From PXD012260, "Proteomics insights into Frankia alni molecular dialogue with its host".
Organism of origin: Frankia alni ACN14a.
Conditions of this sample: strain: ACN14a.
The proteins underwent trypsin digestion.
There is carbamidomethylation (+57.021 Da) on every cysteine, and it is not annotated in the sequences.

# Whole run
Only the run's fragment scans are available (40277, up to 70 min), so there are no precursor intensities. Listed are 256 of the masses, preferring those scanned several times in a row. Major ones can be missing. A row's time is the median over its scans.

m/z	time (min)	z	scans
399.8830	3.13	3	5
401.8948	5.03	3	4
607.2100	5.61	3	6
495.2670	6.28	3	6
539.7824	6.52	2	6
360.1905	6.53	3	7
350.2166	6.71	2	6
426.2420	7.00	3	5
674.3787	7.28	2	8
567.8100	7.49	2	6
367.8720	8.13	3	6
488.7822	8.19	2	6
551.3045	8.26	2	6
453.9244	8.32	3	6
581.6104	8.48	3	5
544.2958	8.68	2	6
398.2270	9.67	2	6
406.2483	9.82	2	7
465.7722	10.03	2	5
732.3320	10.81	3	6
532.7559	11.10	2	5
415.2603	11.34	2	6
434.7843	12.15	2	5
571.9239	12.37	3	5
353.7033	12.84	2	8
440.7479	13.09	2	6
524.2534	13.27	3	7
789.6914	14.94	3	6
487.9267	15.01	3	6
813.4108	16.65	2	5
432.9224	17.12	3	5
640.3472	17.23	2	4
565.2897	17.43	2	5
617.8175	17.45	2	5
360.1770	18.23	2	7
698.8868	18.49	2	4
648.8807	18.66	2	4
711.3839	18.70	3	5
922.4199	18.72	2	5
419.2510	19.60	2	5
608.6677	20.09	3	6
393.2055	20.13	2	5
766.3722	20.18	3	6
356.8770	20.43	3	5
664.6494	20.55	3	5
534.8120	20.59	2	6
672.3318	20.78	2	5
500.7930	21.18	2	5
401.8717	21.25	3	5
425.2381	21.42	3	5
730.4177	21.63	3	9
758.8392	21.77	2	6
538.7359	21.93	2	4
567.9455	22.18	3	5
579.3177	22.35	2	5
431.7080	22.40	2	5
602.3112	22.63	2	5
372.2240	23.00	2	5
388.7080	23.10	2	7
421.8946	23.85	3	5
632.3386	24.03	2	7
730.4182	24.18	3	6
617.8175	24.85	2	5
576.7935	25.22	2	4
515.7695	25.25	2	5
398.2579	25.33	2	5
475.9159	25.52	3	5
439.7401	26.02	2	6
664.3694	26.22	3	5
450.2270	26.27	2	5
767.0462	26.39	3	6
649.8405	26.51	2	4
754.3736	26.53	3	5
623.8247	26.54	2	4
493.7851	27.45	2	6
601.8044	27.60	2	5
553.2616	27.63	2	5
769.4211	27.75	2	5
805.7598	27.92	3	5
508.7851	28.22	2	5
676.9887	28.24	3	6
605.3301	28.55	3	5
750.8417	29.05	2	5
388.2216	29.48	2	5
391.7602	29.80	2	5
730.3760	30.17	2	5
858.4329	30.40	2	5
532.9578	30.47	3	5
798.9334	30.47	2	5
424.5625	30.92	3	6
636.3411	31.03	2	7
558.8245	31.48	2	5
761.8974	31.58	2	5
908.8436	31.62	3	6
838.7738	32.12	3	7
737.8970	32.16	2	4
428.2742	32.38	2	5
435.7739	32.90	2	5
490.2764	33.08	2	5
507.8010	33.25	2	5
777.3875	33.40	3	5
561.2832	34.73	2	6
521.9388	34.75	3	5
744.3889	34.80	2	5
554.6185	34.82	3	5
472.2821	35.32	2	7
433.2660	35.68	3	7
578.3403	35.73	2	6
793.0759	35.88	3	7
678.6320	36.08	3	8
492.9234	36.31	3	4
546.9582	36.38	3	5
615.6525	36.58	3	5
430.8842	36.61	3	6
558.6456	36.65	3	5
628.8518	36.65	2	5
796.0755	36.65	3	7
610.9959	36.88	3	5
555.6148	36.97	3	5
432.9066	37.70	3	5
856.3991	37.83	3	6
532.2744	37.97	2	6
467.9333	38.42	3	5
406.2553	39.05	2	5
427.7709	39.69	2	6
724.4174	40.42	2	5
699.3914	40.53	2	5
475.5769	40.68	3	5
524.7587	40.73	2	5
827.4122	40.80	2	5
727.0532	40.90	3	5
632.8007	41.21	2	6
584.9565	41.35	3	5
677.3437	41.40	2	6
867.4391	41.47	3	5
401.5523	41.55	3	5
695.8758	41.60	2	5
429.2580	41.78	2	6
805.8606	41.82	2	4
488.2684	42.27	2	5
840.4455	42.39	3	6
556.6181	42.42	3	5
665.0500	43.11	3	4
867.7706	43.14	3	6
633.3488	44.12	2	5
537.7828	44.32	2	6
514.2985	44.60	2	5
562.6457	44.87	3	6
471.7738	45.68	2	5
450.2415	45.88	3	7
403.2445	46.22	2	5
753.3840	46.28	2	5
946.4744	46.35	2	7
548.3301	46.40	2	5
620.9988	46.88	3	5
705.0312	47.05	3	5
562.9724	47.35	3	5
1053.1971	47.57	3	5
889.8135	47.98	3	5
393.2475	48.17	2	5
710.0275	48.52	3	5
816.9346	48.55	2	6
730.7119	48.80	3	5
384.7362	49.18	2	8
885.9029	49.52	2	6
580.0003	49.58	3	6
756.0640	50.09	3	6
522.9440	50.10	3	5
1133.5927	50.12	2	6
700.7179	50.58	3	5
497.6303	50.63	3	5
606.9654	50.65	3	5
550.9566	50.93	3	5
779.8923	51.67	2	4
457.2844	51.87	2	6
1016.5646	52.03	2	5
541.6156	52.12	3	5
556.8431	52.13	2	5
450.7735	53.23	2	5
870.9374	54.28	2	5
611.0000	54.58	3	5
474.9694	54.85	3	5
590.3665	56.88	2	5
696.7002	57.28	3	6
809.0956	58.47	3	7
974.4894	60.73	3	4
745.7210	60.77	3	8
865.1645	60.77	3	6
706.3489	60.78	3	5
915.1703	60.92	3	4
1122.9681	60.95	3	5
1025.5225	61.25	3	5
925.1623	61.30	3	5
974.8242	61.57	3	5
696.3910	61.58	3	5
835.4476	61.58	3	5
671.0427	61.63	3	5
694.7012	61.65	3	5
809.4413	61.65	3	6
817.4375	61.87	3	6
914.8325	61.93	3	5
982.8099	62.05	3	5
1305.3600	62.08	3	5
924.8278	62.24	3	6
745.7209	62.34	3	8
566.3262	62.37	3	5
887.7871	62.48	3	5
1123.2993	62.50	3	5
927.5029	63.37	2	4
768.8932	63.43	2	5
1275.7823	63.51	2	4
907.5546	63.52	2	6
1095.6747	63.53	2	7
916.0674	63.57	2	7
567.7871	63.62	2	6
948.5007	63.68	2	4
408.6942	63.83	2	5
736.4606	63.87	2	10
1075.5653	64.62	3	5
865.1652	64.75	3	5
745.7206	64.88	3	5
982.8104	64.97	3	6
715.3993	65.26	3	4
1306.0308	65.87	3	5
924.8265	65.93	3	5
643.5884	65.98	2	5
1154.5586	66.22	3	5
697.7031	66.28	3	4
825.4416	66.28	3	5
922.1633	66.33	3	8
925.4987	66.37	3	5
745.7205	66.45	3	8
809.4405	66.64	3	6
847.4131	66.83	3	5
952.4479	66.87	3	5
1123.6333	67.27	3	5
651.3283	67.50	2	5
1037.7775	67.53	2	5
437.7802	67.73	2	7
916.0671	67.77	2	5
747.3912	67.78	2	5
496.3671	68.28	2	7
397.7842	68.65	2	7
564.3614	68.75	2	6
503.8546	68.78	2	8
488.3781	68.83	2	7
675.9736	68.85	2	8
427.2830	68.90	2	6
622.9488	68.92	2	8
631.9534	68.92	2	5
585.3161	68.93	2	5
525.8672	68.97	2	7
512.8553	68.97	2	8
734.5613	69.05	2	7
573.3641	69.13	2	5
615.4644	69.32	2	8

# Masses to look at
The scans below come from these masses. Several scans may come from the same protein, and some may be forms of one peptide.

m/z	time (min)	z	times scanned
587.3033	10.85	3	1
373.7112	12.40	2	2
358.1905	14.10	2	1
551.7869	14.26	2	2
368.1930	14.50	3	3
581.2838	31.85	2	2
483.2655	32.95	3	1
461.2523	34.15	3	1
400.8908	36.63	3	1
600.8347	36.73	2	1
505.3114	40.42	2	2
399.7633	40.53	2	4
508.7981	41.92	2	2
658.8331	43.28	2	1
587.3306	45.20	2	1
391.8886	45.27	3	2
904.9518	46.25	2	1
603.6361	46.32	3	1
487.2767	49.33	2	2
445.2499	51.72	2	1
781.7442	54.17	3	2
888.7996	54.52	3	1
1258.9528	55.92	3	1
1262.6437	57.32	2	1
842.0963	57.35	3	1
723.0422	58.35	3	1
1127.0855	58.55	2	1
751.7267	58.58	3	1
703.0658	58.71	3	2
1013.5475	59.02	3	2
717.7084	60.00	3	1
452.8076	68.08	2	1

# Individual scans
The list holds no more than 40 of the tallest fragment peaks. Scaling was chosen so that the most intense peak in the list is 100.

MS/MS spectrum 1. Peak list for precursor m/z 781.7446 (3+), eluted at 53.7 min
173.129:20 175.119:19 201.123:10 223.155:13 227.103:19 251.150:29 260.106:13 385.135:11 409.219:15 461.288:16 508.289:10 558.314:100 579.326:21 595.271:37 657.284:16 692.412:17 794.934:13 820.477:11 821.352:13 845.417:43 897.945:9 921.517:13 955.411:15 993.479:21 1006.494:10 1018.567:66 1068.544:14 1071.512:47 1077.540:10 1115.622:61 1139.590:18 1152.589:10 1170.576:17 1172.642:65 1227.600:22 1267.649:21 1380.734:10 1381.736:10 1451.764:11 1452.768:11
What each peak is:
175.119  y1+ +R
409.219  y3+ +FS
508.289  y4+ +V
579.326  y5+ +A
692.412  y6+ +L
921.517  y8+ +TQ
1018.567  y9+ +P
1115.622  y10+ +P
558.314  y10++
1172.642  y11+ +G
251.150  b2+ +HL
461.288  b4+ +PI
845.417  b8+
1071.512  b10+ +PE
1170.576  b11+ +V
1227.600  b12+ +G
223.155  a2+
227.103  int PE
385.135  int GPDD
595.271  int PIGPDD
Putative IDs: {"HLPIGPDDPEVGPPTQLAVFSR via the M+1 peak": "very strong"}
From: Small RNA 2'-O-methyltransferase (FRAAL0279, Q0RTY9)

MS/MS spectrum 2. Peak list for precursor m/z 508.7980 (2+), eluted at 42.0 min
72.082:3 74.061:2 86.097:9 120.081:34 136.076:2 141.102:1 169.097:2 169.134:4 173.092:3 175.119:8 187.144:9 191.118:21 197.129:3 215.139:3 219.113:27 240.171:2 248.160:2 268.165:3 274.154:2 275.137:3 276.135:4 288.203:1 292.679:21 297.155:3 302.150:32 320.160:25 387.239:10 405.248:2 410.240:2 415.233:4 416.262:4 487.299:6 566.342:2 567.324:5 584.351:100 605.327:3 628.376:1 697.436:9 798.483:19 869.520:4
What each peak is:
175.119  y1+ +R
288.203  y2+ +L
416.262  y4+ +GA
487.299  y5+ +A
584.351  y6+ +P
292.679  y6++
697.436  y7+ +L
798.483  y8+ +T
869.520  y9+ +A
219.113  b2+ +FA
320.160  b3+ +T
567.324  y6-NH3+
302.150  b3-H2O+
415.233  b4-H2O+
191.118  a2+
141.102  int PA-CO
169.097  int PA
173.092  int AT
187.144  int TL-CO
197.129  int TL-H2O
215.139  int TL
297.155  int PAGA
410.240  int PAGAL
74.061  T immonium
86.097  L/I immonium
120.081  F immonium
Putative IDs: {"FATLPAGALR": "very strong"}
From: Small RNA 2'-O-methyltransferase (FRAAL0279, Q0RTY9)

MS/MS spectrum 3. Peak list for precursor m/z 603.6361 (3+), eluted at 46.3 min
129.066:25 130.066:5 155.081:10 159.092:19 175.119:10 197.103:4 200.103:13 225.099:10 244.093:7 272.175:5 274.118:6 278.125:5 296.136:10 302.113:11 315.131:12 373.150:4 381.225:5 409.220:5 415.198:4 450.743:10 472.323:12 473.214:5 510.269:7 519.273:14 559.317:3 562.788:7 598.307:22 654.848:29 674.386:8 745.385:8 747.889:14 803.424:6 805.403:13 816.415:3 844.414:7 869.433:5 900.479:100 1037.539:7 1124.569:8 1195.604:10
What each peak is:
175.119  y1+ +R
472.323  y4+ +LIA
674.386  y6+ +SD
803.424  y7+ +E
900.479  y8+ +P
450.743  y8++
1037.539  y9+ +H
519.273  y9++
1124.569  y10+ +S
562.788  y10++
1195.604  y11+ +A
598.307  y11++
654.848  y12++ +L
747.889  y13++ +W
805.403  y14++ +D
869.433  y16++ +GA
129.066  b2+ +AG
200.103  b3+ +A
315.131  b4+ +D
510.269  y9-H2O++
197.103  int SH-CO
225.099  int SH
244.093  int GAD
274.118  int DW-CO
278.125  int ASH-H2O
296.136  int ASH
302.113  int DW
373.150  int ADW
409.220  int LASH
415.198  int DWL
159.092  W immonium
Putative IDs: {"AGADWLASHPESDLIAR": "very strong"}
From: Small RNA 2'-O-methyltransferase (FRAAL0279, Q0RTY9)

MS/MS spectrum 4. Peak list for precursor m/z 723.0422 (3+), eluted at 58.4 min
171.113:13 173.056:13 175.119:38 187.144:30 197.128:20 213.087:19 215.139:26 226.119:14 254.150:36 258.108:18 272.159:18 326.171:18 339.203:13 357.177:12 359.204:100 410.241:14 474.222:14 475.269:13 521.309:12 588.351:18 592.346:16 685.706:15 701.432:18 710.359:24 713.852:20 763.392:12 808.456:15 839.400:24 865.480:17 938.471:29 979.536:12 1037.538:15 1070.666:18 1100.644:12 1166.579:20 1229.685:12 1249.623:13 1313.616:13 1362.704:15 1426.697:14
What each peak is:
175.119  y1+ +R
359.204  y3+ +PS
710.359  y6+ +HVD
839.400  y7+ +E
938.471  y8+ +V
1037.538  y9+ +V
1166.579  y10+ +E
1313.616  y11+ +M(ox)
1426.697  y12+ +L
713.852  y12++
763.392  y13++ +V
215.139  b2+ +LT
272.159  b3+ +G
1249.623  y11-CH4SO+
1362.704  y12-CH4SO+
197.128  b2-H2O+
254.150  b3-H2O+
187.144  a2+
171.113  int GL
213.087  int DP
258.108  int DAA
357.177  int GLDA
Putative IDs: {"LTGLDAAVLM(ox)EVVEHVDPSR": "very strong"}
From: Small RNA 2'-O-methyltransferase (FRAAL0279, Q0RTY9)

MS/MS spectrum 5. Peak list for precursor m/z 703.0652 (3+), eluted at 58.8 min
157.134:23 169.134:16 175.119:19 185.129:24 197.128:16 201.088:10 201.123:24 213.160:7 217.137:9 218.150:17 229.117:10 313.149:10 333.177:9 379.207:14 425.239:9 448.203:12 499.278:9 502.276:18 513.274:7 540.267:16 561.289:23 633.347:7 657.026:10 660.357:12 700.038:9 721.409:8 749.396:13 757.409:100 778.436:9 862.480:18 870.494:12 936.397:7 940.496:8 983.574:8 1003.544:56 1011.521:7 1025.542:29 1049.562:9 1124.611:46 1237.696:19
What each peak is:
218.150  y2+ +AK
333.177  y3+ +D
448.203  y4+ +D
561.289  y5+ +L
660.357  y6+ +V
757.409  y7+ +P
379.207  y7++
870.494  y8+ +L
983.574  y9+ +L
185.129  b2+ +LA
749.396  b7+
862.480  b8+ +L
1025.542  b9+ +Y
513.274  b9++
1124.611  b10+ +V
1237.696  b11+ +L
201.123  y2-NH3+
157.134  a2+
169.134  int PV-CO
197.128  int PV
201.088  int AE
213.160  int VL
229.117  int LD
425.239  int PVLD
540.267  int PVLDD
Putative IDs: {"LAEALNHLYVLLPVLDDAK": "very strong"}
From: Small RNA 2'-O-methyltransferase (FRAAL0279, Q0RTY9)

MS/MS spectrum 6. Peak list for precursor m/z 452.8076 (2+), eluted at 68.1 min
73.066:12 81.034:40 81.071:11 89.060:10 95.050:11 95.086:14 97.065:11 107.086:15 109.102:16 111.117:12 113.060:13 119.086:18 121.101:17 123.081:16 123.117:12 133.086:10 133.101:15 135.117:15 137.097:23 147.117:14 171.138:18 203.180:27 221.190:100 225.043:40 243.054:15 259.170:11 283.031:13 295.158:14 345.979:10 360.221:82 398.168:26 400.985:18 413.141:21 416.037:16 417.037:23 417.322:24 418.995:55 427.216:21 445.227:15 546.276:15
What each peak is: none made
Putative IDs: no confident match

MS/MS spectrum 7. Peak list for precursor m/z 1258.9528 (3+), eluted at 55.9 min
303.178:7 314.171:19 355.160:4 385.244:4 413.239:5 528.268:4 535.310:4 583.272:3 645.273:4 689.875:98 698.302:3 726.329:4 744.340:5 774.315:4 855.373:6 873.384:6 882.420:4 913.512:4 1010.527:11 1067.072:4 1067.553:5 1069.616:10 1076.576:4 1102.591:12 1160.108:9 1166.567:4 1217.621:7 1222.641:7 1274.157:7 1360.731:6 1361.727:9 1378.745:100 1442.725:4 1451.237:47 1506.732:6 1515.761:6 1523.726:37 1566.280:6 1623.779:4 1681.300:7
What each peak is:
303.178  y2+ +QR
913.512  y8+
1069.616  y9+ +R
535.310  y9++
1378.745  y12+ +PPD
689.875  y12++
1010.527  y19++
1067.072  y20++ +L
1102.591  y21++ +A
1160.108  y22++ +D
1217.621  y23++ +D
1274.157  y24++ +L
1451.237  y27++ +PEQ
1515.761  y28++ +E
1566.280  y29++ +T
1623.779  y30++ +D
1681.300  y31++ +D
314.171  b3+ +LAE
413.239  b4+ +V
528.268  b5+ +D
744.340  b7+ +DT
873.384  b8+ +E
1360.731  y12-H2O+
1361.727  y12-NH3+
1442.725  y27-NH3++
1506.732  y28-H2O++
726.329  b7-H2O+
855.373  b8-H2O+
385.244  a4+
355.160  int PEQ
583.272  int PEQLD
698.302  int PEQLDD
Putative IDs: {"LAEVDDTEPEQLDDALGGAVELDPPDRPLSLAEQR via the M+1 peak": "strong"}
From: Small RNA 2'-O-methyltransferase (FRAAL0279, Q0RTY9)

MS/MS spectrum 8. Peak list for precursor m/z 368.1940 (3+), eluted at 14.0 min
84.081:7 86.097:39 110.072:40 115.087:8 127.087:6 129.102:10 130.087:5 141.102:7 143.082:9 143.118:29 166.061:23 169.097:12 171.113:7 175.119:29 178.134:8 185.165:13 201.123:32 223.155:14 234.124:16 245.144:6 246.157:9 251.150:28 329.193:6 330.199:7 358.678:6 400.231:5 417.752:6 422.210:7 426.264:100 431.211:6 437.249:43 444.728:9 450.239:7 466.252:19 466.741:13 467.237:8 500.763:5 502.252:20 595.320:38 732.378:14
What each peak is:
175.119  y1+ +R
595.320  y5+
732.378  y6+ +H
431.211  y7++ +E
502.252  y9++ +AA
171.113  b2+ +VA
422.210  y7-H2O++
143.118  a2+
110.072  H immonium
Putative IDs: {"VAAEHGYTVR": "very strong"}
From: Small RNA 2'-O-methyltransferase (FRAAL0279, Q0RTY9)

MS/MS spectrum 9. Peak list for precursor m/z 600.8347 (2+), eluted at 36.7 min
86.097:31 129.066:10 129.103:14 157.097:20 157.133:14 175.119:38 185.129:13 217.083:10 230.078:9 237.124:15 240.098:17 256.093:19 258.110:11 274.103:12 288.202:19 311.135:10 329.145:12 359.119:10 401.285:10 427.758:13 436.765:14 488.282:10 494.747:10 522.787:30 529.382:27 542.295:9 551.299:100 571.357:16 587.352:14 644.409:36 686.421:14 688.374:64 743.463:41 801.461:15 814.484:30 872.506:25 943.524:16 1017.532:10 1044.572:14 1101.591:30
What each peak is:
175.119  y1+ +R
288.202  y2+ +L
401.285  y3+ +L
529.382  y4+ +K
644.409  y5+ +D
436.765  y7++ +EV
1044.572  y9+ +GD
522.787  y9++
1101.591  y10+ +G
551.299  y10++
157.097  b2+ +VG
329.145  b4+ +GD
427.758  y7-H2O++
542.295  y10-H2O++
311.135  b4-H2O+
129.103  a2+
230.078  int GGD
359.119  int GGDE
86.097  L/I immonium
Putative IDs: {"VGGDEVDKLLR": "very strong"}
From: Small RNA 2'-O-methyltransferase (FRAAL0279, Q0RTY9)

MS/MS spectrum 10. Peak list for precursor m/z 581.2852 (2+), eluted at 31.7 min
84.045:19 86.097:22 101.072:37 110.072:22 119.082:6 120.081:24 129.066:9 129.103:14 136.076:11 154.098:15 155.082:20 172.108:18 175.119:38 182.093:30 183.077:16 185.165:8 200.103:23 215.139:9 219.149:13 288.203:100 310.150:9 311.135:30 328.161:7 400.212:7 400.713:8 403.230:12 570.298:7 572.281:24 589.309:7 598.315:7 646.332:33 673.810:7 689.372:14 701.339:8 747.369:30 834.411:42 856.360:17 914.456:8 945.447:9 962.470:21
What each peak is:
175.119  y1+ +R
288.203  y2+ +I
403.230  y3+ +D
589.309  y4+ +W
646.332  y5+ +G
834.411  y7+ +ST
962.470  y8+ +Q
200.103  b2+ +QA
328.161  b3+ +Q
945.447  y8-NH3+
182.093  b2-H2O+
183.077  b2-NH3+
310.150  b3-H2O+
311.135  b3-NH3+
856.360  b8-H2O+
101.072  a1+
172.108  a2+
572.281  precursor-H2O++
84.045  Q-NH3 immonium
86.097  L/I immonium
Putative IDs: {"QAQSTGWDIR": "very strong"}
From: Flavoprotein domain-containing protein (FRAAL5517, Q0REG0)

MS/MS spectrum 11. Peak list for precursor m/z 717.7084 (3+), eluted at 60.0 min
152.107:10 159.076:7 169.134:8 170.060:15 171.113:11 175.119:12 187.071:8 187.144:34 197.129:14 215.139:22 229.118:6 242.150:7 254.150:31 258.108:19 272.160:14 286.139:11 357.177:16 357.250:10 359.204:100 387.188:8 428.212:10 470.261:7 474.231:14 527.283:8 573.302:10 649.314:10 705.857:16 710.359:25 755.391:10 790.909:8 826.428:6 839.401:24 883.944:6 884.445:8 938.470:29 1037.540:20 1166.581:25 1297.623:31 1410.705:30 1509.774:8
Relative to scan 4, the neutral mass is about 16.00 Da lighter. Shared peaks include scan 4's b3+, y1+, y3+, y6+, y7+, y8+, y9+ and y10+. Moved by the same mass, divided by the ion's charge: that scan's y11+ to 1297.623, y12+ to 1410.705, y12++ to 705.857, y13++ to 755.391.
What each peak is:
175.119  y1+ +R
359.204  y3+ +PS
474.231  y4+ +D
573.302  y5+ +V
710.359  y6+ +H
839.401  y7+ +E
938.470  y8+ +V
1037.540  y9+ +V
1166.581  y10+ +E
1297.623  y11+ +M
649.314  y11++
1410.705  y12+ +L
705.857  y12++
1509.774  y13+ +V
755.391  y13++
790.909  y14++ +A
826.428  y15++ +A
883.944  y16++ +D
215.139  b2+ +LT
272.160  b3+ +G
197.129  b2-H2O+
254.150  b3-H2O+
187.144  a2+
159.076  int TG
171.113  int GL
187.071  int DA
229.118  int LD
242.150  int AAV
258.108  int DAA
286.139  int GLD
357.177  int GLDA
387.188  int TGLD
884.445  y16++ iso1
Putative IDs: {"LTGLDAAVLMEVVEHVDPSR": "very strong"}
From: Small RNA 2'-O-methyltransferase (FRAAL0279, Q0RTY9)

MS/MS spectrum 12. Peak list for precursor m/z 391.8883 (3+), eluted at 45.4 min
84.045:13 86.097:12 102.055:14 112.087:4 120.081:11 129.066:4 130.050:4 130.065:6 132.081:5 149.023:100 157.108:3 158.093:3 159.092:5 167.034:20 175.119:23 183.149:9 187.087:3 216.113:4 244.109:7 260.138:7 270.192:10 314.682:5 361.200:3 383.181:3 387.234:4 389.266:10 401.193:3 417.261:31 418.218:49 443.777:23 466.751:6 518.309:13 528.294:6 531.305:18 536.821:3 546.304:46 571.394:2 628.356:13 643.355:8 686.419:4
What each peak is:
175.119  y1+ +R
361.200  y2+ +W
418.218  y3+ +G
531.305  y4+ +L
628.356  y5+ +P
314.682  y5++
270.192  b2+ +RL
417.261  b3+ +F
546.304  b4+ +E
643.355  b5+ +P
157.108  y1-H2O+
158.093  y1-NH3+
401.193  y3-NH3+
528.294  b4-H2O+
389.266  a3+
518.309  a4+
216.113  int GW-CO
244.109  int GW
84.045  E-H2O immonium
86.097  L/I immonium
102.055  E immonium
112.087  R-NH3 immonium
120.081  F immonium
159.092  W immonium
Putative IDs: {"RLFEPLGWR": "very strong"}
From: Small RNA 2'-O-methyltransferase (FRAAL0279, Q0RTY9)

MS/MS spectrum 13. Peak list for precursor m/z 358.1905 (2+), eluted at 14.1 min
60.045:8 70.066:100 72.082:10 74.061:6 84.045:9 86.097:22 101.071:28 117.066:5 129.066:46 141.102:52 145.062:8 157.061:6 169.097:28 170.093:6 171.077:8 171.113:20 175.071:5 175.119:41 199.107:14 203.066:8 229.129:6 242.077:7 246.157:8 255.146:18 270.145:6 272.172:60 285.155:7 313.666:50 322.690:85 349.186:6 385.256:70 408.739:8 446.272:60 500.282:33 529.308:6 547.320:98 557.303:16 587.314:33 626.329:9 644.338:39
What each peak is:
175.119  y1+ +R
272.172  y2+ +P
385.256  y3+ +L
500.282  y4+ +D
587.314  y5+ +S
644.338  y6+ +G
129.066  b2+ +AG
255.146  y2-NH3+
285.155  y5-H2O++
626.329  y6-H2O+
313.666  y6-H2O++
101.071  a2+
349.186  precursor-H2O++
117.066  int GS-CO
145.062  int GS
175.071  int SD-CO
203.066  int SD
60.045  S immonium
70.066  P immonium
86.097  L/I immonium
Putative IDs: {"AGSDLPR": "very strong"}
From: Small RNA 2'-O-methyltransferase (FRAAL0279, Q0RTY9)

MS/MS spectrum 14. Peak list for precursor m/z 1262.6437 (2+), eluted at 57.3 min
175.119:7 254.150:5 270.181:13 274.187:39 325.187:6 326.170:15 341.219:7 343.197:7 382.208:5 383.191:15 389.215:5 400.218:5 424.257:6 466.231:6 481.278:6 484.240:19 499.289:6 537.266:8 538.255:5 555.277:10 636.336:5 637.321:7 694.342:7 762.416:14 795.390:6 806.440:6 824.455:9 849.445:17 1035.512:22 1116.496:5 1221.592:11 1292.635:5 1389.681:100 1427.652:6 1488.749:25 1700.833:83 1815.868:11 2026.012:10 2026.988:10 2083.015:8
What each peak is:
175.119  y1+ +R
274.187  y2+ +V
389.215  y3+ +D
762.416  y6+ +PYL
849.445  y7+ +S
1035.512  y9+ +GE
1221.592  y10+ +W
1292.635  y11+ +A
1389.681  y12+ +P
1488.749  y13+ +V
1700.833  y15+ +PD
1815.868  y16+ +D
2026.012  y18+ +PL
2083.015  y19+ +G
270.181  b3+ +VAV
341.219  b4+ +A
499.289  b6+ +TG
824.455  b9+ +PLD
424.257  b5-H2O+
481.278  b6-H2O+
806.440  b9-H2O+
326.170  int PLD
343.197  int AVAT
383.191  int GPLD
538.255  int PLDPD
637.321  int PLDPDV
Putative IDs: {"VAVATGPLDPDVPAWGESPYLDVR": "very strong"}
From: Small RNA 2'-O-methyltransferase (FRAAL0279, Q0RTY9)

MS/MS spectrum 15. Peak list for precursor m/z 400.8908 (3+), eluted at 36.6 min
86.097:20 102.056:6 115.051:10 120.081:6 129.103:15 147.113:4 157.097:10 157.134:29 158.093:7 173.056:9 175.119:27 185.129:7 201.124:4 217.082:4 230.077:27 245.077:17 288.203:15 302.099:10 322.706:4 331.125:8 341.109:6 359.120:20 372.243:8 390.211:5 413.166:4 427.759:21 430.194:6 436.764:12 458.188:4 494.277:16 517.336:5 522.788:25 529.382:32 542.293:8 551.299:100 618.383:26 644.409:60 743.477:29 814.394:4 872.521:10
Same neutral mass as scan 9, at another charge and at about the same time. The peaks in common include scan 9's b2+, y1+, y2+, y4+, y5+, y7++, y9++ and y10++.
What each peak is:
175.119  y1+ +R
288.203  y2+ +L
529.382  y4+ +KL
644.409  y5+ +D
322.706  y5++
743.477  y6+ +V
372.243  y6++
872.521  y7+ +E
436.764  y7++
494.277  y8++ +D
522.788  y9++ +G
551.299  y10++ +G
157.097  b2+ +VG
458.188  b5+ +GDE
158.093  y1-NH3+
427.759  y7-H2O++
542.293  y10-H2O++
129.103  a2+
430.194  a5+
115.051  int GG
173.056  int GD
217.082  int DE-CO
230.077  int GGD
245.077  int DE
302.099  int GDE
359.120  int GGDE
86.097  L/I immonium
102.056  E immonium
Putative IDs: {"VGGDEVDKLLR": "very strong"}
From: Small RNA 2'-O-methyltransferase (FRAAL0279, Q0RTY9)

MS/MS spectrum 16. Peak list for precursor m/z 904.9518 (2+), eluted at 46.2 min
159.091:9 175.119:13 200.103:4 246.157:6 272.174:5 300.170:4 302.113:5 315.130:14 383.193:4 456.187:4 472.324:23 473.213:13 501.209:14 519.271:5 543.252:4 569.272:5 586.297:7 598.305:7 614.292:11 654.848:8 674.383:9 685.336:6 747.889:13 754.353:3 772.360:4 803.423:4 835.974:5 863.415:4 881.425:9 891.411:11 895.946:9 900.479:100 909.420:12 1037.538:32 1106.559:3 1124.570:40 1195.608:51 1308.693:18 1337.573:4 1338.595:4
Same neutral mass as scan 3, at another charge and at about the same time. The peaks in common include that scan's y8+, y9+, y9++, y10+, y11+, y11++, y12++ and y13++.
What each peak is:
175.119  y1+ +R
246.157  y2+ +A
472.324  y4+ +LI
674.383  y6+ +SD
803.423  y7+ +E
900.479  y8+ +P
1037.538  y9+ +H
519.271  y9++
1124.570  y10+ +S
1195.608  y11+ +A
598.305  y11++
1308.693  y12+ +L
654.848  y12++
747.889  y13++ +W
200.103  b3+ +AGA
315.130  b4+ +D
501.209  b5+ +W
614.292  b6+ +L
685.336  b7+ +A
772.360  b8+ +S
909.420  b9+ +H
1337.573  b13+
1106.559  y10-H2O+
754.353  b8-H2O+
891.411  b9-H2O+
473.213  a5+
586.297  a6+
881.425  a9+
895.946  precursor-H2O++
272.174  int WL-CO
300.170  int WL
302.113  int DW
159.091  W immonium
Putative IDs: {"AGADWLASHPESDLIAR": "very strong"}
From: Small RNA 2'-O-methyltransferase (FRAAL0279, Q0RTY9)

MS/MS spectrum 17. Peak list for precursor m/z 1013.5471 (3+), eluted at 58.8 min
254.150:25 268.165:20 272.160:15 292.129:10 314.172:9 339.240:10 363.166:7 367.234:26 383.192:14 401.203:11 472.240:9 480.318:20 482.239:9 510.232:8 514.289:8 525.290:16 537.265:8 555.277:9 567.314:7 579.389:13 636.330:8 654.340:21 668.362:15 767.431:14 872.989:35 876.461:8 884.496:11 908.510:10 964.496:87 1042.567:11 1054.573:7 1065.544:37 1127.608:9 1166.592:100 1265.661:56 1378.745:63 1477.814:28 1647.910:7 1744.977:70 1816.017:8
What each peak is:
525.290  y4+
964.496  y8+
1065.544  y9+ +T
1166.592  y10+ +T
1265.661  y11+ +V
1378.745  y12+ +L
1477.814  y13+ +V
1647.910  y15+ +GL
1744.977  y16+ +P
872.989  y16++
1816.017  y17+ +A
908.510  y17++
1127.608  y21++
272.160  b3+ +LSA
514.289  b5+ +LE
254.150  b3-H2O+
367.234  b4-H2O+
567.314  b6-H2O+
668.362  b7-H2O+
767.431  b8-H2O+
268.165  int PGL
292.129  int GYA
314.172  int ALE
363.166  int GYAA
401.203  int SALE
480.318  int PGLVL
579.389  int PGLVLV
Putative IDs: {"LSALEATVFGYAAPGLVLVTTPNVEHNVR": "very strong"}
From: Small RNA 2'-O-methyltransferase (FRAAL0279, Q0RTY9)

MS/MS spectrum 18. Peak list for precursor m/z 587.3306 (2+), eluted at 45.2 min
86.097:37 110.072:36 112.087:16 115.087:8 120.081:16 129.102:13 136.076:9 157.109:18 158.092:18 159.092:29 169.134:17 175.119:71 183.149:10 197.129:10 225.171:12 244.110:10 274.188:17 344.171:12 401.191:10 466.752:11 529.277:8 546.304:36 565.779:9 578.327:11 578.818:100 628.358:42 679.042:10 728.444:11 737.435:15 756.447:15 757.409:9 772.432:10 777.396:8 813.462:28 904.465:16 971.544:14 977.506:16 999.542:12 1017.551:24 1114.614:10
The same neutral mass as scan 12, at another charge and at about the same time. Shared peaks include scan 12's b4+, y1+ and y5+.
What each peak is:
175.119  y1+ +R
628.358  y5+
904.465  y7+ +FE
1017.551  y8+ +L
546.304  b4+
756.447  b6+ +PL
813.462  b7+ +G
999.542  b8+ +W
157.109  y1-H2O+
158.092  y1-NH3+
344.171  y2-NH3+
401.191  y3-NH3+
529.277  b4-NH3+
728.444  a6+
971.544  a8+
578.327  precursor-H2O++
578.818  precursor-NH3++
244.110  int GW
86.097  L/I immonium
112.087  R-NH3 immonium
120.081  F immonium
159.092  W immonium
Putative IDs: {"RLFEPLGWR": "very strong"}
From: Small RNA 2'-O-methyltransferase (FRAAL0279, Q0RTY9)

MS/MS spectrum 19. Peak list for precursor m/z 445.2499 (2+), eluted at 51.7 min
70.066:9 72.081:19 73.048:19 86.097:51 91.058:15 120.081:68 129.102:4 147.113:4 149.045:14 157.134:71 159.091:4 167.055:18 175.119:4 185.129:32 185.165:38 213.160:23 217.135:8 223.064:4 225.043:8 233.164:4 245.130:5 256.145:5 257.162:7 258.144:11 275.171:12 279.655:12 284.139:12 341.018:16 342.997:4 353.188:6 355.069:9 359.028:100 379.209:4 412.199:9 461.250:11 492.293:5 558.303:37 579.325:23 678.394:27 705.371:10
What each peak is:
147.113  y1+ +K
275.171  y2+ +Q
461.250  y3+ +W
558.303  y4+ +P
279.655  y4++
705.371  y5+ +F
353.188  y5++
185.129  b2+ +AL
129.102  y1-H2O+
257.162  y2-H2O+
258.144  y2-NH3+
157.134  a2+
217.135  int FP-CO
245.130  int FP
256.145  int PW-CO
284.139  int PW
412.199  int PWQ
70.066  P immonium
86.097  L/I immonium
120.081  F immonium
159.091  W immonium
Putative IDs: {"ALFPWQK": "very strong"}
From: Flavoprotein domain-containing protein (FRAAL5517, Q0REG0)
Apparently also in the isolation window: VLVSIFGR/2 at m/z 445.78, with y1+ 175.119, b2+ 213.160, y3+ 379.209, y4+ 492.293, y5+ 579.325, y6+ 678.394

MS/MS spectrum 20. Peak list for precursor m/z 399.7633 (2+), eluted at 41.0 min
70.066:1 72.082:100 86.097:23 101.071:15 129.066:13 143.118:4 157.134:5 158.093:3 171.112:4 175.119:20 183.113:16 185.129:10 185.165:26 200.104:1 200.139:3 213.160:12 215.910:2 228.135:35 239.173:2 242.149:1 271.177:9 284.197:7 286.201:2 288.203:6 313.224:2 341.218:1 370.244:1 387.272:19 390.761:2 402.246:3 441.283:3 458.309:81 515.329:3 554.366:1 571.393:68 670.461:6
What each peak is:
175.119  y1+ +R
288.203  y2+ +L
387.272  y3+ +V
458.309  y4+ +A
571.393  y5+ +L
286.201  y5++
670.461  y6+ +V
129.066  b2+ +GA
228.135  b3+ +V
341.218  b4+ +L
158.093  y1-NH3+
271.177  y2-NH3+
370.244  y3-NH3+
441.283  y4-NH3+
554.366  y5-NH3+
101.071  a2+
200.139  a3+
313.224  a4+
390.761  precursor-H2O++
143.118  int AV-CO
157.134  int LA-CO
171.112  int AV
185.129  int LA
185.165  int VL-CO
213.160  int VL
284.197  int AVL
72.082  V immonium
86.097  L/I immonium
Putative IDs: {"GAVLAVLR": "very strong"}
From: Small RNA 2'-O-methyltransferase (FRAAL0279, Q0RTY9)

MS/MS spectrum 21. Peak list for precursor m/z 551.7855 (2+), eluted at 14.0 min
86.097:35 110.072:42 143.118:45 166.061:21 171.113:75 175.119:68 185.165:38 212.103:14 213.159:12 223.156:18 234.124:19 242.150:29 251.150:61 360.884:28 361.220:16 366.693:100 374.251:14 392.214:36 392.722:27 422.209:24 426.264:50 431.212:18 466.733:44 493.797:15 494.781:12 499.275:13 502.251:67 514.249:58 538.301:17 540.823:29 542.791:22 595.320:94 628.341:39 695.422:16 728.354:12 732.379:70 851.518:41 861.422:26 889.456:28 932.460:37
Same neutral mass as scan 8, in a different charge state and at about the same time. The peaks in common include scan 8's b2+, y1+, y5+, y6+, y7++ and y9++.
What each peak is:
175.119  y1+ +R
538.301  y4+ +YTV
595.320  y5+ +G
732.379  y6+ +H
366.693  y6++
861.422  y7+ +E
431.212  y7++
932.460  y8+ +A
466.733  y8++
502.251  y9++ +A
171.113  b2+ +VA
242.150  b3+ +A
422.209  y7-H2O++
143.118  a2+
110.072  H immonium
Putative IDs: {"VAAEHGYTVR": "very strong"}
From: Small RNA 2'-O-methyltransferase (FRAAL0279, Q0RTY9)

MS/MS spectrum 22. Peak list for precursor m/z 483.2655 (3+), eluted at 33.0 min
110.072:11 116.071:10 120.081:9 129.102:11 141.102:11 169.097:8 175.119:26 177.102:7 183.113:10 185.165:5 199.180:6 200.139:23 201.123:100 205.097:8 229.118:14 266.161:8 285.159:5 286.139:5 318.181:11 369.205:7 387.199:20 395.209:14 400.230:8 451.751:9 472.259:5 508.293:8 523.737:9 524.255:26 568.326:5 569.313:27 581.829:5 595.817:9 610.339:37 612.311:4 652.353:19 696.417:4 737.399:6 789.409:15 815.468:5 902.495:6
What each peak is:
175.119  y1+ +R
387.199  y3+ +PD
524.255  y4+ +H
652.353  y5+ +K
789.409  y6+ +H
395.209  y6++
902.495  y7+ +L
451.751  y7++
508.293  y8++ +L
581.829  y9++ +F
610.339  y10++ +G
229.118  b2+ +DL
286.139  b3+ +G
201.123  a2+
177.102  int GF-CO
205.097  int GF
266.161  int HK
318.181  int LGF
110.072  H immonium
120.081  F immonium
Putative IDs: {"DLGFLLHKHPDR": "very strong"}
From: Small RNA 2'-O-methyltransferase (FRAAL0279, Q0RTY9)

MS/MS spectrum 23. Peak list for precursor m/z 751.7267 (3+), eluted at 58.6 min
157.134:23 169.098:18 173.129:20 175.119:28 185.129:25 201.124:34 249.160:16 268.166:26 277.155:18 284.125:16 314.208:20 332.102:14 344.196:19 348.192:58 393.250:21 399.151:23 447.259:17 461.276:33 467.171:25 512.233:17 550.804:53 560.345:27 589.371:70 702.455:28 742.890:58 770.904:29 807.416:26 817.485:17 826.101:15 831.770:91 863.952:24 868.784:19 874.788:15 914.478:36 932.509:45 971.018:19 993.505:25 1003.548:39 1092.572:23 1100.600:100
What each peak is:
393.250  y3+ +FVK
589.371  y5+ +PV
702.455  y6+ +L
817.485  y7+ +D
932.509  y8+ +D
1003.548  y9+ +A
1100.600  y10+ +P
550.804  y10++
185.129  b2+ +AL
348.192  b3+ +Y
461.276  b4+ +I
560.345  b5+ +V
157.134  a2+
169.098  int PA
249.160  int LY-CO
277.155  int LY
284.125  int PAD
332.102  int CGGG
344.196  int PVF
399.151  int PADD
512.233  int PADDL
Putative IDs: {"ALYIVVCGGGYPADDLPVFVK": "very strong"}
From: Flavoprotein domain-containing protein (FRAAL5517, Q0REG0)

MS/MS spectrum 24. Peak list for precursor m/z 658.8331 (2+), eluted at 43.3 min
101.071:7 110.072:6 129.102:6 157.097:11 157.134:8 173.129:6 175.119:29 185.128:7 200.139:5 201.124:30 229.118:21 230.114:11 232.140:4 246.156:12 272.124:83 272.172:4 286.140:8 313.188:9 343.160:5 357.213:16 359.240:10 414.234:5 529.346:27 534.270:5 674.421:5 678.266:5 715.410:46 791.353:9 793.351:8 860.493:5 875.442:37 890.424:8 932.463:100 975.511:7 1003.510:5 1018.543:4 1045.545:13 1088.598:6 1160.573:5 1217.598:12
What each peak is:
175.119  y1+ +R
246.156  y2+ +A
359.240  y3+ +L
529.346  y5+ +GL
715.410  y7+ +GE
875.442  y8+ +C
932.463  y9+ +G
1045.545  y10+ +L
1160.573  y11+ +D
1217.598  y12+ +G
157.097  b2+ +VG
272.124  b3+ +D
129.102  a2+
201.124  int DL-CO
229.118  int DL
286.140  int GDL
343.160  int GDLG
Putative IDs: {"VGDLGCGEGLLAR": "very strong"}
From: Small RNA 2'-O-methyltransferase (FRAAL0279, Q0RTY9)
Apparently also in the isolation window: LAQLVLDDTDGR/2 at m/z 658.35, with b2+ 185.128, y2+ 232.140, b3+ 313.188, y6+ 678.266, y7+ 791.353, y8+ 890.424, y9+ 1003.510

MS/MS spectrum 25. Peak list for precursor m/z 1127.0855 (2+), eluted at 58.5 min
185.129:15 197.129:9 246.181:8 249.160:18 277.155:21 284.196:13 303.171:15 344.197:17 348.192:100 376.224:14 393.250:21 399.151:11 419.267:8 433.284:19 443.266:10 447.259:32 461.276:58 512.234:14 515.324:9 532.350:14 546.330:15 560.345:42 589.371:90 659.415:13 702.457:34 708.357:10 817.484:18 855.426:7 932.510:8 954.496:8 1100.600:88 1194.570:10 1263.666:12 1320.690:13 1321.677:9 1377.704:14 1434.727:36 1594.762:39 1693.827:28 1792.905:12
The same neutral mass as scan 23, at another charge and at about the same time. The peaks in common include scan 23's b4+, b5+, y3+, y5+, y6+, y7+, y8+ and y10+.
What each peak is:
246.181  y2+ +VK
393.250  y3+ +F
589.371  y5+ +PV
702.457  y6+ +L
817.484  y7+ +D
932.510  y8+ +D
1100.600  y10+ +PA
1263.666  y11+ +Y
1320.690  y12+ +G
1377.704  y13+ +G
1434.727  y14+ +G
1594.762  y15+ +C
1693.827  y16+ +V
1792.905  y17+ +V
185.129  b2+ +AL
348.192  b3+ +Y
461.276  b4+ +I
560.345  b5+ +V
659.415  b6+ +V
376.224  y3-NH3+
443.266  b4-H2O+
433.284  a4+
532.350  a5+
197.129  int PV
249.160  int LY-CO
277.155  int LY
344.197  int PVF
399.151  int PADD
512.234  int PADDL
Putative IDs: {"ALYIVVCGGGYPADDLPVFVK": "very strong"}
From: Flavoprotein domain-containing protein (FRAAL5517, Q0REG0)

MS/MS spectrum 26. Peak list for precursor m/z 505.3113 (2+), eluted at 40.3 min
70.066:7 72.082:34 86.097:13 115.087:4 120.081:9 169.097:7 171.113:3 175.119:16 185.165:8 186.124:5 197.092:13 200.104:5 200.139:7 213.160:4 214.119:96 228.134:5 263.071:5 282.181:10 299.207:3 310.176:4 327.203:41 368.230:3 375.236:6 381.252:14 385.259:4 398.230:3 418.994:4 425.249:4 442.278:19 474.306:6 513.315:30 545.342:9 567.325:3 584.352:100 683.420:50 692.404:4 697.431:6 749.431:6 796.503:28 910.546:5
What each peak is:
175.119  y1+ +R
385.259  y3+ +PL
442.278  y4+ +G
513.315  y5+ +A
584.352  y6+ +A
683.420  y7+ +V
796.503  y8+ +L
910.546  y9+ +N
214.119  b2+ +VN
327.203  b3+ +L
368.230  y3-NH3+
425.249  y4-NH3+
567.325  y6-NH3+
197.092  b2-NH3+
310.176  b3-NH3+
186.124  a2+
299.207  a3+
171.113  int VA
185.165  int LV-CO
200.104  int AAG
200.139  int NL-CO
213.160  int LV
228.134  int NL
70.066  P immonium
72.082  V immonium
86.097  L/I immonium
Putative IDs: {"VNLVAAGPLR": "very strong"}
From: Enoyl-[acyl-carrier-protein] reductase [NADH] (NADH-dependent enoyl-ACP reductase) (FRAAL4522, Q0RH69)
Apparently also in the isolation window: M(ox)DGFAVLSR/2 at m/z 506.25, with b2+ 263.071, y3+ 375.236, y4+ 474.306, y5+ 545.342, y7+ 749.431

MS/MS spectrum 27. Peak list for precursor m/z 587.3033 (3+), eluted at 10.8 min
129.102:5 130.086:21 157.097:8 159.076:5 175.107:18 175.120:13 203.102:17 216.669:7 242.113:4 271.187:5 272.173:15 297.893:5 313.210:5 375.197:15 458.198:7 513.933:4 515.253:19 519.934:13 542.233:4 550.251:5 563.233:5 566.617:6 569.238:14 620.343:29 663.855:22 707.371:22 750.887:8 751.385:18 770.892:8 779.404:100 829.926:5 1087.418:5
What each peak is:
175.120  y1+ +R
375.197  y3+ +AE
620.343  y11++
663.855  y12++ +S
707.371  y13++ +S
750.887  y14++ +S
779.404  y15++ +G
519.934  y15+++
829.926  y16++ +T
203.102  b2+ +TT
770.892  y15-NH3++
242.113  b3-H2O+
175.107  a2+
159.076  int TG
Putative IDs: {"TTGSSSPSKPLRADAER": "very strong"}
From: TetR family transcriptional regulatory (FRAAL3653, Q0RJL6)

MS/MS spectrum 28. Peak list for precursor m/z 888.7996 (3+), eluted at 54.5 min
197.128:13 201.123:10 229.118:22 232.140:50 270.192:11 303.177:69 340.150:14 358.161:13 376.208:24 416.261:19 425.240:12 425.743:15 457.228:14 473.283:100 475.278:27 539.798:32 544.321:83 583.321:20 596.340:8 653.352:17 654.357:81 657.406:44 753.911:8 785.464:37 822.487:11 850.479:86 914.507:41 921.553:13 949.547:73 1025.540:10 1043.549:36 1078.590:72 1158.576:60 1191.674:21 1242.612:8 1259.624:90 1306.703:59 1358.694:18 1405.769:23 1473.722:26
What each peak is:
232.140  y2+ +GR
303.177  y3+ +A
416.261  y4+ +L
473.283  y5+ +G
544.321  y6+ +A
657.406  y7+ +L
785.464  y8+ +Q
914.507  y9+ +E
1043.549  y10+ +E
1158.576  y11+ +D
1259.624  y12+ +T
1358.694  y13+ +V
1473.722  y14+ +D
270.192  b2+ +RL
583.321  b5+ +PSE
654.357  b6+ +A
376.208  b7++ +P
850.479  b8+ +V
425.743  b8++
949.547  b9+ +V
475.278  b9++
1078.590  b10+ +E
539.798  b10++
1191.674  b11+ +L
596.340  b11++
1306.703  b12+ +D
1405.769  b13+ +V
753.911  b14++ +T
1025.540  y10-H2O+
822.487  a8+
921.553  a9+
197.128  int PV
201.123  int VT
229.118  int VE
340.150  int ELD-H2O
358.161  int ELD
425.240  int PVVE
457.228  int VELD
653.352  int PVVELD
Putative IDs: {"RLPSEAPVVELDVTDEEQLAGLAGR": "very strong"}
From: Enoyl-[acyl-carrier-protein] reductase [NADH] (NADH-dependent enoyl-ACP reductase) (FRAAL4522, Q0RH69)

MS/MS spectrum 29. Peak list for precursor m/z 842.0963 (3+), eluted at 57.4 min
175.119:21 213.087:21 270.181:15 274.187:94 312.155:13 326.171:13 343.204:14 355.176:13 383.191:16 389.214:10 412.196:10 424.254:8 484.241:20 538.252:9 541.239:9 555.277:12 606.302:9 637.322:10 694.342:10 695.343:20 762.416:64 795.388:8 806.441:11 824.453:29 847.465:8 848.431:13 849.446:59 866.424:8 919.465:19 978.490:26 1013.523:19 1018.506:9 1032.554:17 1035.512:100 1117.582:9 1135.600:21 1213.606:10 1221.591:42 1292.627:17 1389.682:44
The same neutral mass as scan 14, at another charge and at about the same time. Shared peaks include scan 14's y2+, y3+, y6+, y7+, y9+, y10+, y11+ and y12+.
What each peak is:
175.119  y1+ +R
274.187  y2+ +V
389.214  y3+ +D
762.416  y6+ +PYL
849.446  y7+ +S
978.490  y8+ +E
1035.512  y9+ +G
1221.591  y10+ +W
1292.627  y11+ +A
1389.682  y12+ +P
695.343  y12++
270.181  b3+ +VAV
824.453  b9+
1135.600  b12+ +PDV
424.254  b5-H2O+
806.441  b9-H2O+
1117.582  b12-H2O+
213.087  int DP
312.155  int PDV
326.171  int PLD
355.176  int PAW
383.191  int GPLD
412.196  int PAWG
538.252  int PLDPD
541.239  int PAWGE
637.322  int PLDPDV
Putative IDs: {"VAVATGPLDPDVPAWGESPYLDVR": "very strong"}
From: Small RNA 2'-O-methyltransferase (FRAAL0279, Q0RTY9)

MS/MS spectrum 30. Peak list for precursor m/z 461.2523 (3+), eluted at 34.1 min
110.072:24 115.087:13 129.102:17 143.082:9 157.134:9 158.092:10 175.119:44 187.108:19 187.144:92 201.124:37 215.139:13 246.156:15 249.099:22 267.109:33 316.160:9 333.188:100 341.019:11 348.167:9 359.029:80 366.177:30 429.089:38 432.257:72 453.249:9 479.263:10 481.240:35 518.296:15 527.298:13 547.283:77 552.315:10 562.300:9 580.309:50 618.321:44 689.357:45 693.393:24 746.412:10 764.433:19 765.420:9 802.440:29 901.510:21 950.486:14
What each peak is:
175.119  y1+ +R
246.156  y2+ +A
333.188  y3+ +S
432.257  y4+ +V
547.283  y5+ +D
618.321  y6+ +A
689.357  y7+ +A
802.440  y8+ +L
901.510  y9+ +V
215.139  b2+ +TI
481.240  b4+ +EH
580.309  b5+ +V
693.393  b6+ +L
764.433  b7+ +A
950.486  b9+ +AD
158.092  y1-NH3+
316.160  y3-NH3+
562.300  b5-H2O+
746.412  b7-H2O+
187.144  a2+
453.249  a4+
552.315  a5+
115.087  int AA-CO
143.082  int AA
187.108  int VS
249.099  int EH-H2O
267.109  int EH
348.167  int EHV-H2O
366.177  int EHV
479.263  int IEHV
110.072  H immonium
Putative IDs: {"TIEHVLAADVSAR": "very strong"}
From: Small RNA 2'-O-methyltransferase (FRAAL0279, Q0RTY9)

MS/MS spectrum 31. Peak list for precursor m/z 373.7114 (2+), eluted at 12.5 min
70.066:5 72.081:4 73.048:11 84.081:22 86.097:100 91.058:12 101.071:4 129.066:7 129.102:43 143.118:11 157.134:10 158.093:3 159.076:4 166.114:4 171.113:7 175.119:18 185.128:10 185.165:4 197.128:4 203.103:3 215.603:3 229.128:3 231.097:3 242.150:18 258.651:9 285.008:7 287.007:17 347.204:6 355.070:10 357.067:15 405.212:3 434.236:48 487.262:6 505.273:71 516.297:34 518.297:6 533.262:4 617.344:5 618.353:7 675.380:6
What each peak is:
175.119  y1+ +R
347.204  y3+ +TA
434.236  y4+ +S
505.273  y5+ +A
618.353  y6+ +L
675.380  y7+ +G
129.066  b2+ +AG
242.150  b3+ +L
158.093  y1-NH3+
229.128  y2-NH3+
487.262  y5-H2O+
101.071  a2+
143.118  int GL-CO
157.134  int LA-CO
159.076  int AS
171.113  int GL
185.128  int LA
86.097  L/I immonium
Putative IDs: {"AGLASTAR": "very strong"}
From: Enoyl-[acyl-carrier-protein] reductase [NADH] (NADH-dependent enoyl-ACP reductase) (FRAAL4522, Q0RH69)

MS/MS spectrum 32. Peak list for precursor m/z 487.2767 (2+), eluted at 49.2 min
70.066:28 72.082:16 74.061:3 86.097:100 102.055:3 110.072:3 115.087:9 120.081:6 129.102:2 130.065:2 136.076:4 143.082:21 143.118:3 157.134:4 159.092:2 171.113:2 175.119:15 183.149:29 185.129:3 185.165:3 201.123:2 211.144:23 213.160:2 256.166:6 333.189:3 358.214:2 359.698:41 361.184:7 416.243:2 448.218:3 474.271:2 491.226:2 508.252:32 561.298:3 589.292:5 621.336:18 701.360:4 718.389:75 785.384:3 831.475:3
What each peak is:
175.119  y1+ +R
361.184  y3+ +GE
508.252  y4+ +F
621.336  y5+ +L
718.389  y6+ +P
359.698  y6++
831.475  y7+ +L
416.243  y7++
143.082  b2+ +AA
256.166  b3+ +L
491.226  y4-NH3+
701.360  y6-NH3+
115.087  a2+
157.134  int AL-CO
183.149  int LP-CO
185.129  int AL
211.144  int LP
358.214  int PLF
70.066  P immonium
86.097  L/I immonium
102.055  E immonium
120.081  F immonium
Putative IDs: {"AALPLFGER": "very strong"}
From: Enoyl-[acyl-carrier-protein] reductase [NADH] (NADH-dependent enoyl-ACP reductase) (FRAAL4522, Q0RH69)
Apparently also in the isolation window: DRAELAELLDTGR/3 at m/z 486.92, with y3+ 333.189, y4+ 448.218, y5+ 561.298, b7+ 785.384

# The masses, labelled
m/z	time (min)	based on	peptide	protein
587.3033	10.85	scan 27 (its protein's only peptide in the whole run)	TTGSSSPSKPLRADAER	TetR family transcriptional regulatory (Q0RJL6) (rests on one peptide)
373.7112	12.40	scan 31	AGLASTAR	Enoyl-[acyl-carrier-protein] reductase [NADH] (NADH-dependent enoyl-ACP reductase) (Q0RH69)
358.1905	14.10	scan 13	AGSDLPR	Small RNA 2'-O-methyltransferase (Q0RTY9)
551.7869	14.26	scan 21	VAAEHGYTVR	Small RNA 2'-O-methyltransferase (Q0RTY9)
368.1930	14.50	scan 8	VAAEHGYTVR	Small RNA 2'-O-methyltransferase (Q0RTY9)
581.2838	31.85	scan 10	QAQSTGWDIR	Flavoprotein domain-containing protein (Q0REG0)
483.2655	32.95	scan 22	DLGFLLHKHPDR	Small RNA 2'-O-methyltransferase (Q0RTY9)
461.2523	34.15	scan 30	TIEHVLAADVSAR	Small RNA 2'-O-methyltransferase (Q0RTY9)
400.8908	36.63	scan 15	VGGDEVDKLLR	Small RNA 2'-O-methyltransferase (Q0RTY9)
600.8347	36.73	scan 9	VGGDEVDKLLR	Small RNA 2'-O-methyltransferase (Q0RTY9)
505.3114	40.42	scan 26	VNLVAAGPLR	Enoyl-[acyl-carrier-protein] reductase [NADH] (NADH-dependent enoyl-ACP reductase) (Q0RH69)
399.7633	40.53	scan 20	GAVLAVLR	Small RNA 2'-O-methyltransferase (Q0RTY9)
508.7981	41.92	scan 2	FATLPAGALR	Small RNA 2'-O-methyltransferase (Q0RTY9)
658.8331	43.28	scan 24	VGDLGCGEGLLAR	Small RNA 2'-O-methyltransferase (Q0RTY9)
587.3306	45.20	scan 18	RLFEPLGWR	Small RNA 2'-O-methyltransferase (Q0RTY9)
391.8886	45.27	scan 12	RLFEPLGWR	Small RNA 2'-O-methyltransferase (Q0RTY9)
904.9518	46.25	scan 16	AGADWLASHPESDLIAR	Small RNA 2'-O-methyltransferase (Q0RTY9)
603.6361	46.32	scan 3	AGADWLASHPESDLIAR	Small RNA 2'-O-methyltransferase (Q0RTY9)
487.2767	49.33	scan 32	AALPLFGER	Enoyl-[acyl-carrier-protein] reductase [NADH] (NADH-dependent enoyl-ACP reductase) (Q0RH69)
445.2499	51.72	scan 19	ALFPWQK	Flavoprotein domain-containing protein (Q0REG0)
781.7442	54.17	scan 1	HLPIGPDDPEVGPPTQLAVFSR via the M+1 peak	Small RNA 2'-O-methyltransferase (Q0RTY9)
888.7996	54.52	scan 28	RLPSEAPVVELDVTDEEQLAGLAGR	Enoyl-[acyl-carrier-protein] reductase [NADH] (NADH-dependent enoyl-ACP reductase) (Q0RH69)
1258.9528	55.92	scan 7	LAEVDDTEPEQLDDALGGAVELDPPDRPLSLAEQR via the M+1 peak	Small RNA 2'-O-methyltransferase (Q0RTY9)
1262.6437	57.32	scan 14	VAVATGPLDPDVPAWGESPYLDVR	Small RNA 2'-O-methyltransferase (Q0RTY9)
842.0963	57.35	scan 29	VAVATGPLDPDVPAWGESPYLDVR	Small RNA 2'-O-methyltransferase (Q0RTY9)
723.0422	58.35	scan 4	LTGLDAAVLM(ox)EVVEHVDPSR	Small RNA 2'-O-methyltransferase (Q0RTY9)
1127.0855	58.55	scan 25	ALYIVVCGGGYPADDLPVFVK	Flavoprotein domain-containing protein (Q0REG0)
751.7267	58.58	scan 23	ALYIVVCGGGYPADDLPVFVK	Flavoprotein domain-containing protein (Q0REG0)
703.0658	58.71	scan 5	LAEALNHLYVLLPVLDDAK	Small RNA 2'-O-methyltransferase (Q0RTY9)
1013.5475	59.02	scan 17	LSALEATVFGYAAPGLVLVTTPNVEHNVR	Small RNA 2'-O-methyltransferase (Q0RTY9)
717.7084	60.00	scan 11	LTGLDAAVLMEVVEHVDPSR	Small RNA 2'-O-methyltransferase (Q0RTY9)
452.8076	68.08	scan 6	unlabelled	-

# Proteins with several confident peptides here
- Scans 1, 2, 3, 4, 5, 7, 8, 9, 11, 12, 13, 14, 15, 16, 17, 18, 20, 21, 22, 24, 29 and 30: 16 peptides of Small RNA 2'-O-methyltransferase (FRAAL0279, Q0RTY9). These scans cover residues 22-33, 138-177, 184-202, 206-233, 250-284, 286-293, 300-312, 319-331, 367-425 and 445-476 of its 480 residues.
- Scans 10, 19, 23 and 25: 3 peptides of Flavoprotein domain-containing protein (FRAAL5517, Q0REG0). These scans cover residues 7-37 and 167-173 of its 184 residues.
- Scans 26, 28, 31 and 32: 4 peptides of Enoyl-[acyl-carrier-protein] reductase [NADH] (NADH-dependent enoyl-ACP reductase) (FRAAL4522, Q0RH69). These scans cover residues 19-43, 96-104, 129-136 and 149-158 of its 222 residues.